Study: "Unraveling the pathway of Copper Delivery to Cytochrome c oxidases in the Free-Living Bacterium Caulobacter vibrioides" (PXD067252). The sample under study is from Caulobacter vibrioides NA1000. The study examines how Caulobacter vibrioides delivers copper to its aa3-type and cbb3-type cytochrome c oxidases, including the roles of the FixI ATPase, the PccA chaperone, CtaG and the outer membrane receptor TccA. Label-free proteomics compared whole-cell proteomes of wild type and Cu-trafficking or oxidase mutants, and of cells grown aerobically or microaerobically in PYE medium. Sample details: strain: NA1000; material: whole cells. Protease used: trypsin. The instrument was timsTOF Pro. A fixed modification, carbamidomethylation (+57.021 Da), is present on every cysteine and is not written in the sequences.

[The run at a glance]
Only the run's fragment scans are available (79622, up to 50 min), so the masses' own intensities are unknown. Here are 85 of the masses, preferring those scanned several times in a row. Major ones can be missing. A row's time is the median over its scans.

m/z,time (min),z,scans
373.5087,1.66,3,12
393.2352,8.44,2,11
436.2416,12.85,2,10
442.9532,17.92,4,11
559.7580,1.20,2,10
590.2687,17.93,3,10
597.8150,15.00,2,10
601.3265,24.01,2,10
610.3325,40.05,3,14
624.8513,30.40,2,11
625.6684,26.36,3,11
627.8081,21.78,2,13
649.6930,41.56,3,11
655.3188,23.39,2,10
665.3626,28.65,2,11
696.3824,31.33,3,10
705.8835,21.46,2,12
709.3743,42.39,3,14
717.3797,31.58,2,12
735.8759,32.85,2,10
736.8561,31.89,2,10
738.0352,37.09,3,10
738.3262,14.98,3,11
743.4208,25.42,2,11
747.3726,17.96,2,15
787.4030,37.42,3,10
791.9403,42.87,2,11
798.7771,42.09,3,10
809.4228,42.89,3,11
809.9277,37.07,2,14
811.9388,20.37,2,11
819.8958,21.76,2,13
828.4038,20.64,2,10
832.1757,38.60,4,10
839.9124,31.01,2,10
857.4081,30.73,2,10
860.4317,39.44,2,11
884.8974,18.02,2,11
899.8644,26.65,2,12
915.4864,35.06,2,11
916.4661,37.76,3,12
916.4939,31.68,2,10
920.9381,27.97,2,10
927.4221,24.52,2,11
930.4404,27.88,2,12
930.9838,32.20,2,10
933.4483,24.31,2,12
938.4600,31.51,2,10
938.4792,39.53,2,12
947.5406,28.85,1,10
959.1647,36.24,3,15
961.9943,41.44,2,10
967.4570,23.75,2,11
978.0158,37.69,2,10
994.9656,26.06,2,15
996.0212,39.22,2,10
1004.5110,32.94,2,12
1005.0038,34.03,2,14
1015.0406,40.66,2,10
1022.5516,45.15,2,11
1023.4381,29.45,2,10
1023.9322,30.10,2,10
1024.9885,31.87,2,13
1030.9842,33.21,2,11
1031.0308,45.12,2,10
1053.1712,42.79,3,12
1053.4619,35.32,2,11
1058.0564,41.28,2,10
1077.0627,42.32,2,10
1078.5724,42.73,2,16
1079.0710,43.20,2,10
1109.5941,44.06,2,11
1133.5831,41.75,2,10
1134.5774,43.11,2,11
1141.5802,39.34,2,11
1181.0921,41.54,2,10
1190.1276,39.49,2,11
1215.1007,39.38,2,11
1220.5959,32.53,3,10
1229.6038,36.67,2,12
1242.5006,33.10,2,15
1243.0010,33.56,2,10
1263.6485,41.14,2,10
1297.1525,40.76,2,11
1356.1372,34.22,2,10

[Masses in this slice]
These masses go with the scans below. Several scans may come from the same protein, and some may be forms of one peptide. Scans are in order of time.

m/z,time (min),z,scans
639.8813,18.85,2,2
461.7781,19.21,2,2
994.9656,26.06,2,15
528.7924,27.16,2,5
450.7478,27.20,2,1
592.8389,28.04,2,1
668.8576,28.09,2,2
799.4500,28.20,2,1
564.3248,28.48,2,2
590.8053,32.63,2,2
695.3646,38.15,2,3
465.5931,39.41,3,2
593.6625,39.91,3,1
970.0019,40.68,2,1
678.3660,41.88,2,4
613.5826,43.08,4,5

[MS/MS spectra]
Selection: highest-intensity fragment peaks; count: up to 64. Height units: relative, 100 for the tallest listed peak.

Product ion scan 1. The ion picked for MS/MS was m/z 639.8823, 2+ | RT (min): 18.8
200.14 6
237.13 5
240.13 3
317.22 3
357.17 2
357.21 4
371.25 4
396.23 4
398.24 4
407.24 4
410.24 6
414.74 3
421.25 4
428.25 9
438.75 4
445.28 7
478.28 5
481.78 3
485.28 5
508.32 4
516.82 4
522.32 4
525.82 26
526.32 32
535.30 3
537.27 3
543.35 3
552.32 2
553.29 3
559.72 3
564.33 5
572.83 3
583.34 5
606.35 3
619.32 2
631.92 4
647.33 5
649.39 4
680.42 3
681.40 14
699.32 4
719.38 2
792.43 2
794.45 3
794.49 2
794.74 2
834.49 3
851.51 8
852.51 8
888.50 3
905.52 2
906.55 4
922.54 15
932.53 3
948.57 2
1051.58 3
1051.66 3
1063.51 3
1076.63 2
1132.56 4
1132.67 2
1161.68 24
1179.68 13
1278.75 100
Matched peaks:
1278.75 → p
526.32 → y11^2 iso1
525.82 → y11^2
1161.68 → y12-18
922.54 → y10
681.40 → y7
1179.68 → y12
428.25 → b4
851.51 → y9
445.28 → y5
410.24 → b4-18
485.28 → b5
357.21 → b3
421.25 → IVHA internal
481.78 → b10^2
317.22 → y3
888.50 → b9-17
834.49 → b8
1132.67 → b12
794.49 → y8
905.52 → b9
Top candidate: VEKAGIVHAGIGK 0.99

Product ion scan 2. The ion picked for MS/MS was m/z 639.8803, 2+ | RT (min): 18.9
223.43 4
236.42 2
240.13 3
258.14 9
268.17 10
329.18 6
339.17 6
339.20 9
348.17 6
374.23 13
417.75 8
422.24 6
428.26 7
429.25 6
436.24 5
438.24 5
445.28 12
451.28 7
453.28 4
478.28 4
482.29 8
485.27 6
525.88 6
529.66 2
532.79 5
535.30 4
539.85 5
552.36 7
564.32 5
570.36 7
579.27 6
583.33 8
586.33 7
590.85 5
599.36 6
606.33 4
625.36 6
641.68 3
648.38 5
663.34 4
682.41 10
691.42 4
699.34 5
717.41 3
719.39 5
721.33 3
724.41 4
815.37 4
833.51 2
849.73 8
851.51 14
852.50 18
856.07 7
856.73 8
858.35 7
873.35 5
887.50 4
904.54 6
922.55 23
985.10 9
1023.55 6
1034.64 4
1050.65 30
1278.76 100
Same precursor as scan 1 and at about the same time. Recurring here: that scan's b4, b5, y5, y9 and y10.
Matched peaks:
1278.76 → p
1050.65 → y11
922.55 → y10
851.51 → y9
374.23 → y4
445.28 → y5
339.20 → b3-18
417.75 → b8^2
428.26 → b4
485.27 → b5
887.50 → b9-18
Top candidate: VEKAGIVHAGIGK 0.99

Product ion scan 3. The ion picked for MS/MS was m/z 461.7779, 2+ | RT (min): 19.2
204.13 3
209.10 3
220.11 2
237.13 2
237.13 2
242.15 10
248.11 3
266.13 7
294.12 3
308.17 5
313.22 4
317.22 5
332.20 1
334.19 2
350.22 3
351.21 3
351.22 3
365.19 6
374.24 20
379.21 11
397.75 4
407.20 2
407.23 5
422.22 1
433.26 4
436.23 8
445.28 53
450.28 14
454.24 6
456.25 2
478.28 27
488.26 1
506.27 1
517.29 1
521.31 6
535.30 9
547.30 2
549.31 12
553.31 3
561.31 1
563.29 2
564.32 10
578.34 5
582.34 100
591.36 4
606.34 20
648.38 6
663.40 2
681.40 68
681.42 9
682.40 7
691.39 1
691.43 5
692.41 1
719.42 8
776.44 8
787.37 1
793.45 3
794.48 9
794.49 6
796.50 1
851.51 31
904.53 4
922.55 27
Compared with scan 2, this peptide measures about 356.20 Da lighter. Shared peaks include scan 2's y4, y5 and y9.
Matched peaks:
582.34 → y6
681.40 → y7
445.28 → y5
851.51 → y9
922.55 → p
478.28 → b5
606.34 → b7
374.24 → y4
450.28 → a5
549.31 → b6
379.21 → HAGI internal
242.15 → b3
719.42 → b8
776.44 → b9
266.13 → HAG internal
365.19 → VHAG internal
794.49 → y8
691.43 → a8
578.34 → a7
308.17 → VHA internal
317.22 → y3
397.75 → y8^2
351.21 → b8-18^2
204.13 → y2
350.22 → IVH internal
209.10 → HA internal
237.13 → VH internal
Top candidate: AGIVHAGIGK 0.99

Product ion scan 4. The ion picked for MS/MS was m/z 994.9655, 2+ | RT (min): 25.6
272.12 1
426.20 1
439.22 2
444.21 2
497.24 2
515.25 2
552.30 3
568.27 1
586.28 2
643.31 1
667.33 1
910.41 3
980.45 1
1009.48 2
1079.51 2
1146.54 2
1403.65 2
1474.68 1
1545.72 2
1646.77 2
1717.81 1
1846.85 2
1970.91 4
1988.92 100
Matched peaks:
1988.92 → p
910.41 → y8
552.30 → y4
497.24 → b6-18
1009.48 → y9
1403.65 → y13
1846.85 → y18
586.28 → b7
439.22 → y3
1646.77 → y16
515.25 → b6
1079.51 → b12
1545.72 → y15
1146.54 → y10
444.21 → b5
426.20 → b5-18
980.45 → b11
1717.81 → y17
568.27 → b7-18
272.12 → b3
1474.68 → y14
643.31 → b8
667.33 → y5
Top candidate: AAEATAAGAEHVGADDLYEK 0.99

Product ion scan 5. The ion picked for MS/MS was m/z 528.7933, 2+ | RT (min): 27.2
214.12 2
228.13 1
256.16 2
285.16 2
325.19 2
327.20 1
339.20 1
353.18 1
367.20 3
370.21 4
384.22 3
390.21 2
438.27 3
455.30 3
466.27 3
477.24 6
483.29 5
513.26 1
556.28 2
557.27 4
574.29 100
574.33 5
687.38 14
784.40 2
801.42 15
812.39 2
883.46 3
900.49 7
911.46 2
Matched peaks:
574.29 → y6
801.42 → y8
687.38 → y7
900.49 → y9
477.24 → y5
483.29 → b5
557.27 → y6-17
370.21 → b4
466.27 → b5-17
455.30 → a5
883.46 → y9-17
784.40 → y8-17
390.21 → y4
556.28 → y6-18
214.12 → VN internal
325.19 → NLP internal
256.16 → b3
327.20 → VNL internal
228.13 → NL internal
353.18 → b4-17
Top candidate: GVVNLPSGTGR 0.99

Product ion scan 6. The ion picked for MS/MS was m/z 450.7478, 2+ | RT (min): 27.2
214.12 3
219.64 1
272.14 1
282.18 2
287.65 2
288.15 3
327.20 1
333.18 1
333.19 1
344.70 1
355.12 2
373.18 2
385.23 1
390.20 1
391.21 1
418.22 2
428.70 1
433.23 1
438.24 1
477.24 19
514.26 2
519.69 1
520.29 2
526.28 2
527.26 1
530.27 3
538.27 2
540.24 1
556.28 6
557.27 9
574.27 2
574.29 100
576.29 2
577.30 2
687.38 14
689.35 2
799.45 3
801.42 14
Relative to scan 5, this peptide measures about 156.09 Da lighter. Shared peaks include scan 5's y5, y6, y7 and y8. Shifted by that mass: that scan's b4 to 214.12 (b2 here), b5 to 327.20 (b3 here).
Matched peaks:
574.29 → y6
477.24 → y5
687.38 → y7
801.42 → y8
557.27 → y6-17
556.28 → y6-18
214.12 → b2
287.65 → y6^2
327.20 → b3
333.19 → y3
Top candidate: VNLPSGTGR 0.99

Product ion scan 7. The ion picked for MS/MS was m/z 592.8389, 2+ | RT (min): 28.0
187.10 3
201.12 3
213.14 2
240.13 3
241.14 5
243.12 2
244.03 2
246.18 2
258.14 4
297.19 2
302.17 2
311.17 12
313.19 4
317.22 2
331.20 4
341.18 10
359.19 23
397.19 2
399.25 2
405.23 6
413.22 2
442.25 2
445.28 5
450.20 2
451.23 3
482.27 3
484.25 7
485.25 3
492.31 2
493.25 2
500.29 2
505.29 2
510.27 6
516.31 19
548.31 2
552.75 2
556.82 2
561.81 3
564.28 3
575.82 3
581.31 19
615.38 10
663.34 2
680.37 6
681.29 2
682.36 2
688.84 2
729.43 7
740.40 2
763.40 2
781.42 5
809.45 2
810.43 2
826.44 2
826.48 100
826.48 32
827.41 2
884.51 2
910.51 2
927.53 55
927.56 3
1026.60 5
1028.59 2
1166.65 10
Matched peaks:
826.48 → y8
927.53 → y9
359.19 → b4
581.31 → PNVAQA internal
516.31 → y5
311.17 → PNV internal
615.38 → y6
341.18 → b4-18
729.43 → y7
405.23 → y8-17^2
445.28 → y4
1026.60 → y10
258.14 → b3
240.13 → b3-18
809.45 → y8-17
317.22 → y3
505.29 → y10-17^2
302.17 → TVT internal
740.40 → b8
Top candidate: GTVTPNVAQAVK 0.99

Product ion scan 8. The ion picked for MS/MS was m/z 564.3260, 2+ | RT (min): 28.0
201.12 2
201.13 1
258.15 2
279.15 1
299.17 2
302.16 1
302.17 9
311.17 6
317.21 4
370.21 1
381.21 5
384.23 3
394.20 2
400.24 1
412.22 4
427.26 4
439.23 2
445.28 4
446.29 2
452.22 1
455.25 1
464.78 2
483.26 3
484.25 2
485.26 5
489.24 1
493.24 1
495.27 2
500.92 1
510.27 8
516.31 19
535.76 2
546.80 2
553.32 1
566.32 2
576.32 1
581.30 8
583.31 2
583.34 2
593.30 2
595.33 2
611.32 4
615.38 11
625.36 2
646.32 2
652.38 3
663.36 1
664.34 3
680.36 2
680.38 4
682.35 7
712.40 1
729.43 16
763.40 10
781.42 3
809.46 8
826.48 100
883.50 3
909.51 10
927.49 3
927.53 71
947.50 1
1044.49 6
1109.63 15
Relative to scan 7, the neutral mass is about 57.03 Da lighter. Recurring here: that scan's y4, y5, y6, y7, y8 and y9. Shifted by that mass: that scan's b4 to 302.17 (b3 here).
Matched peaks:
826.48 → y8
927.53 → y9
516.31 → y5
729.43 → y7
615.38 → y6
909.51 → y9-18
302.17 → b3
510.27 → PNVAQ internal
581.30 → PNVAQA internal
809.46 → y8-17
311.17 → PNV internal
445.28 → y4
412.22 → VTPN internal
712.40 → y7-17
Top candidate: TVTPNVAQAVK 0.99

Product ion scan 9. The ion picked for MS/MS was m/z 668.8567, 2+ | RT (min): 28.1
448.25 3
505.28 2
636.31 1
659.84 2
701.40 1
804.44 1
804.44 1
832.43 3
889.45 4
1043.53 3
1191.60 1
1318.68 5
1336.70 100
Matched peaks:
1336.70 → p
889.45 → b9
448.25 → y4
832.43 → b8
1043.53 → b11
659.84 → p-18^2
505.28 → y5
701.40 → b7
804.44 → a8
636.31 → y6
Top candidate: RVGLSSTMGPGFK 0.90

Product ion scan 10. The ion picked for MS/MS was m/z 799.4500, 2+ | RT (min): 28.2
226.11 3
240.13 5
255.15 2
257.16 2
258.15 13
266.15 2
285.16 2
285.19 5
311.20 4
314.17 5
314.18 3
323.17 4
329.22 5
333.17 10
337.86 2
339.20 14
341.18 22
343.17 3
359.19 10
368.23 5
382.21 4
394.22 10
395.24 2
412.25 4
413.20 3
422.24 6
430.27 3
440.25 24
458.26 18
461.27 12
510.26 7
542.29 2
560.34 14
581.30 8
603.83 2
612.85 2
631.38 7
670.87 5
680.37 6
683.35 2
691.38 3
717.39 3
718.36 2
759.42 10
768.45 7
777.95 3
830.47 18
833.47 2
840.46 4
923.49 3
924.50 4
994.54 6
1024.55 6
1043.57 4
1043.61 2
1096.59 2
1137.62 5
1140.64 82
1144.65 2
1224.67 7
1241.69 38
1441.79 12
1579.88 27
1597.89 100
Matched peaks:
1597.89 → p
1140.64 → y11
1241.69 → y12
440.25 → b5-18
458.26 → b5
830.47 → y8
339.20 → b4-18
560.34 → y5
258.15 → b3
1441.79 → y14
461.27 → y4
359.19 → GTVT internal
759.42 → y7
333.17 → y3
581.30 → PNVAQA internal
631.38 → y6
1224.67 → y12-17
1137.62 → b12
240.13 → b3-18
670.87 → y13^2
1043.57 → y10
382.21 → PNVA internal
717.39 → b15-18^2
Top candidate: VGTVTPNVAQAVKDAK 0.99

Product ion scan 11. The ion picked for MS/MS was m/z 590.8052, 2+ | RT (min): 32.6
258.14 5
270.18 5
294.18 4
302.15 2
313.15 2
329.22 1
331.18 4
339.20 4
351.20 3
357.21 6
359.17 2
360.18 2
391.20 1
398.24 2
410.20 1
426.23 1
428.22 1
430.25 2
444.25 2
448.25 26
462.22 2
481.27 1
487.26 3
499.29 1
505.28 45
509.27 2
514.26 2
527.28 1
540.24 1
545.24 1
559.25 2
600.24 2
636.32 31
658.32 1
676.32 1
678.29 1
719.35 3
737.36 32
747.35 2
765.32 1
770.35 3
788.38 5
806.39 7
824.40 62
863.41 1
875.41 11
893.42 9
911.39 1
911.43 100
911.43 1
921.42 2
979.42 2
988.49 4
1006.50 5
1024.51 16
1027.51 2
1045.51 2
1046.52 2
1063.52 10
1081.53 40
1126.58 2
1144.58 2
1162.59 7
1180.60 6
Against scan 9, the neutral mass is about 156.10 Da lighter. Shared peaks include scan 9's y4, y5 and y6.
Matched peaks:
911.43 → y9
824.40 → y8
505.28 → y5
1081.53 → y11
737.36 → y7
636.32 → y6
448.25 → y4
1024.51 → y10
1063.52 → y11-18
893.42 → y9-18
806.39 → y8-18
357.21 → b4
1180.60 → p
258.14 → GLS internal
1006.50 → y10-18
270.18 → b3
294.18 → y2
339.20 → b4-18
719.35 → y7-18
351.20 → y3
360.18 → y7-18^2
444.25 → b5
359.17 → GPGF internal
302.15 → PGF internal
430.25 → y4-18
329.22 → a4
426.23 → b5-18
527.28 → b6-18
658.32 → b7-18
Top candidate: VGLSSTMGPGFK 0.99

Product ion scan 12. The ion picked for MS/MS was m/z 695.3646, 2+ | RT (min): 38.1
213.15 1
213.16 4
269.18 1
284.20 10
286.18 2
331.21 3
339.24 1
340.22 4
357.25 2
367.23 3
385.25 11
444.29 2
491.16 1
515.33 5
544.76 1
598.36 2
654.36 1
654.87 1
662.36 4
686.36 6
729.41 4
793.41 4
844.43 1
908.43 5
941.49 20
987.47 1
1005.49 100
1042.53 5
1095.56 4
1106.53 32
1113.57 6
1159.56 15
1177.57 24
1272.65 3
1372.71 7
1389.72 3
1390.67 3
Matched peaks:
1005.49 → y9
1106.53 → y10
1177.57 → y11
941.49 → y9-64
1159.56 → y11-18
385.25 → b4
284.20 → b3
686.36 → p-18^2
1113.57 → y11-64
908.43 → y8
515.33 → y5
1042.53 → y10-64
213.16 → b2
662.36 → y6
729.41 → y7-64
793.41 → y7
1389.72 → p
1272.65 → y12-18
331.21 → y3
367.23 → b4-18
444.29 → y4
598.36 → y6-64
357.25 → a4
286.18 → IAT internal
844.43 → y8-64
544.76 → y10-18^2
987.47 → y9-18
Top candidate: VIATPDMM[+15.9949]ALVGR 0.95

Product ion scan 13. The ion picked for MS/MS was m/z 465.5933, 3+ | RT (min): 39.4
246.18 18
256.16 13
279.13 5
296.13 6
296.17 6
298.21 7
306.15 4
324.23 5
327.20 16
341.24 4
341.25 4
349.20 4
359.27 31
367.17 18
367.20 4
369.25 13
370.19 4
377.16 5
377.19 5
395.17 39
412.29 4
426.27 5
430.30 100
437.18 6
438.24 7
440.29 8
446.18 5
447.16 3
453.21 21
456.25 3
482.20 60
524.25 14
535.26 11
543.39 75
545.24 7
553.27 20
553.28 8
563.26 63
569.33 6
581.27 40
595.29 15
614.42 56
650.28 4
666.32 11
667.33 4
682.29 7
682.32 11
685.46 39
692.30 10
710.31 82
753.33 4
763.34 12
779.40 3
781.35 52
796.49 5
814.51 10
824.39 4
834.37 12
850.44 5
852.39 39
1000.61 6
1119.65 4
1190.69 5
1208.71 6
Matched peaks:
430.30 → y4
710.31 → b7
543.39 → y5
563.26 → b6-18
482.20 → b5
614.42 → y6
781.35 → b8
581.27 → b6
685.46 → y7
852.39 → b9
395.17 → b4
359.27 → y3
553.27 → a6
246.18 → y2
367.17 → a4
327.20 → AAIA internal
369.25 → AIAL internal
834.37 → b9-18
763.34 → b8-18
682.32 → a7
814.51 → y8
692.30 → b7-18
298.21 → IAL internal
1000.61 → y10
296.13 → AHS internal
1208.71 → y12
1190.69 → y12-18
796.49 → y8-18
377.16 → b4-18
1119.65 → y11-18
824.39 → a9
412.29 → y4-18
341.25 → y3-18
Top candidate: DAAHSVEAAIALVK 0.99

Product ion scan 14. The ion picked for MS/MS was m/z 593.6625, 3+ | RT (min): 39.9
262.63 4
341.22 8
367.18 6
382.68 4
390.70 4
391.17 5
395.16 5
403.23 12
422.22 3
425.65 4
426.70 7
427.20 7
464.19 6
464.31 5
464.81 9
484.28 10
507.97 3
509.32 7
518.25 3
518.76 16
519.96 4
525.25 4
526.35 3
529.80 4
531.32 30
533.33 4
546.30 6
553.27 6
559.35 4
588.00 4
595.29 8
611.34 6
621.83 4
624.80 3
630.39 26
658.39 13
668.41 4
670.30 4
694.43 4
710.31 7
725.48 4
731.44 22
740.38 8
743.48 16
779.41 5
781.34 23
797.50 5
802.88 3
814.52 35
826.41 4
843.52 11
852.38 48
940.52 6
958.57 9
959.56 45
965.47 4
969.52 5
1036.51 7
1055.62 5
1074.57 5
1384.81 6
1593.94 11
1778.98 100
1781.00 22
Against scan 13, the neutral mass is about 384.21 Da heavier. The peaks in common include scan 13's b4, b7, b8 and b9. Shifted by that mass: scan 13's b6 to 965.47 (b10 here), y2 to 630.39 (y6 here), y3 to 743.48 (y7 here), y4 to 814.52 (y8 here), y10 to 1384.81 (y14 here).
Matched peaks:
1778.98 → p
852.38 → b9
814.52 → y8
531.32 → y5
630.39 → y6
781.34 → b8
743.48 → y7
518.76 → b11^2
403.23 → y4
710.31 → b7
427.20 → b9^2 iso1
426.70 → b9^2
1036.51 → b11
1384.81 → y14
464.19 → b5-18
391.17 → b8^2
464.31 → y9^2
395.16 → b4
797.50 → y8-17
965.47 → b10
588.00 → p-17^3
507.97 → y15^3
Top candidate: DAAHSVEAAIALVKANAK 0.99

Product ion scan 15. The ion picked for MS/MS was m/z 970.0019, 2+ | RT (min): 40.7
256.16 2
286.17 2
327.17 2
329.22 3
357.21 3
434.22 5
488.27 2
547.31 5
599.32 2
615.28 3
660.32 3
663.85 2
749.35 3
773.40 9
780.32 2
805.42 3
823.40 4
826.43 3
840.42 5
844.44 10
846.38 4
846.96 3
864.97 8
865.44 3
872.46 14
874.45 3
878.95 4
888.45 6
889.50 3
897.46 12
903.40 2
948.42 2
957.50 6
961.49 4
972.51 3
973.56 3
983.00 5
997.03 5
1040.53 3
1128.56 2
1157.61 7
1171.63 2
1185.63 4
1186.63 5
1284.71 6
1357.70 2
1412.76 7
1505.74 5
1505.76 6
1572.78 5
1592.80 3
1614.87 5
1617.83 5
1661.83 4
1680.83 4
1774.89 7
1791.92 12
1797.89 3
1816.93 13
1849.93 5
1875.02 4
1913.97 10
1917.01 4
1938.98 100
Matched peaks:
1938.98 → p
872.46 → y9-17
1774.89 → b18-18
888.45 → b18-17^2
1505.76 → b15
434.22 → y5
547.31 → y6
1849.93 → b19
840.42 → b17^2
961.49 → p-17^2
1661.83 → b17-18
1592.80 → b16
329.22 → a4
357.21 → b4
889.50 → y9
749.35 → b8
Top candidate: VGLSSTM[+15.9949]GPGFKVDISSIGA 0.90

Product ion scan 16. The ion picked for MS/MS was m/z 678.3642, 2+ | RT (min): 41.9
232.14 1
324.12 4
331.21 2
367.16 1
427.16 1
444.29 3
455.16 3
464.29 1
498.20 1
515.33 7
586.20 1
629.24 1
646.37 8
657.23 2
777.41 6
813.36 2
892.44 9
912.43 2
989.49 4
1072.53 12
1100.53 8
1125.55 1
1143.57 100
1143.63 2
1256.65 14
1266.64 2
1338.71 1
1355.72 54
Compared with scan 12, the neutral mass is about 34.00 Da lighter. Recurring here: that scan's y3, y4 and y5. Shifted by that mass: scan 12's y10 to 1072.53, y11 to 1143.57.
Matched peaks:
1143.57 → y11
1355.72 → p
1256.65 → y12
1072.53 → y10
892.44 → y8
646.37 → y6
515.33 → y5
777.41 → y7
989.49 → y9
444.29 → y4
912.43 → b9
331.21 → y3
367.16 → AT[-18.0106]PD internal
1125.55 → y11-18
232.14 → y2
464.29 → b5
427.16 → T[-18.0106]PDM internal
Top candidate: VIAT[-18.0106]PDMMALVGR 0.90

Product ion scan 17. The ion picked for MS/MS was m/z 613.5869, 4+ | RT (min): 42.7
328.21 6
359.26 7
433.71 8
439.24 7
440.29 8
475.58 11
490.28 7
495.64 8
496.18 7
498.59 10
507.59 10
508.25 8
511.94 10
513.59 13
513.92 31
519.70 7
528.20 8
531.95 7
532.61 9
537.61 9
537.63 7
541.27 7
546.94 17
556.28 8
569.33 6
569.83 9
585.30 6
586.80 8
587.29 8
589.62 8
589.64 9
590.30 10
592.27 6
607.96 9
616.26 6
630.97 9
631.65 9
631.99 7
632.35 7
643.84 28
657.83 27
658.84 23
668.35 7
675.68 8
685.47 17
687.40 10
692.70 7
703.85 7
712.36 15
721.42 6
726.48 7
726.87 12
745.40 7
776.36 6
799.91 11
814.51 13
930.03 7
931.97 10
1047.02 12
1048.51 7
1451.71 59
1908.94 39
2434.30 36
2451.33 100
Compared with scan 13, this peptide measures about 1056.56 Da heavier. Shared peaks include that scan's y3, y7 and y8. Shifted by that mass: scan 13's b4 to 1451.71 (b13 here), b9 to 1908.94 (b18 here).
Matched peaks:
2451.33 → p
1451.71 → b13
1908.94 → b18
657.83 → b12^2
685.47 → y7
712.36 → b6-17
814.51 → y8
513.59 → b14^3
1047.02 → b20^2
589.62 → b16^3
586.80 → b10^2
359.26 → y3
569.33 → y11^2
Top candidate: RITAWTGDRDAAHSVEAAIALVK 0.90

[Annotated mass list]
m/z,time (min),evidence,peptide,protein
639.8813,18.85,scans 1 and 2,VEKAGIVHAGIGK,rplA
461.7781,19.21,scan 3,AGIVHAGIGK,rplA
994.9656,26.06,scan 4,AAEATAAGAEHVGADDLYEK,rplA
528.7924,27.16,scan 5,GVVNLPSGTGR,rplA
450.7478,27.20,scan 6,VNLPSGTGR,rplA
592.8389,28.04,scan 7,GTVTPNVAQAVK,rplA
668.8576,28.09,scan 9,RVGLSSTMGPGFK,rplA
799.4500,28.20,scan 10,VGTVTPNVAQAVKDAK,rplA
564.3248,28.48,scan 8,TVTPNVAQAVK,rplA
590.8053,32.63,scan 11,VGLSSTMGPGFK,rplA
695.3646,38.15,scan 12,VIATPDMM[+15.9949]ALVGR,rplA
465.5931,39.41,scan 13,DAAHSVEAAIALVK,rplA
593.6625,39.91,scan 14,DAAHSVEAAIALVKANAK,rplA
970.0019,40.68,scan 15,VGLSSTM[+15.9949]GPGFKVDISSIGA,rplA
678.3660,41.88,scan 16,VIAT[-18.0106]PDMMALVGR,rplA
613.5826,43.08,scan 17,RITAWTGDRDAAHSVEAAIALVK,rplA

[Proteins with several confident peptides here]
- Scans 1, 2, 3, 4, 5, 6, 7, 8, 9, 10, 11, 12, 13, 14, 15, 16 and 17: 15 peptides of Large ribosomal subunit protein uL1 (rplA, B8H0P3). These scans cover residues 7-33, 59-69, 82-101, 112-124, 140-155, 163-175 and 209-229 of its 229 residues.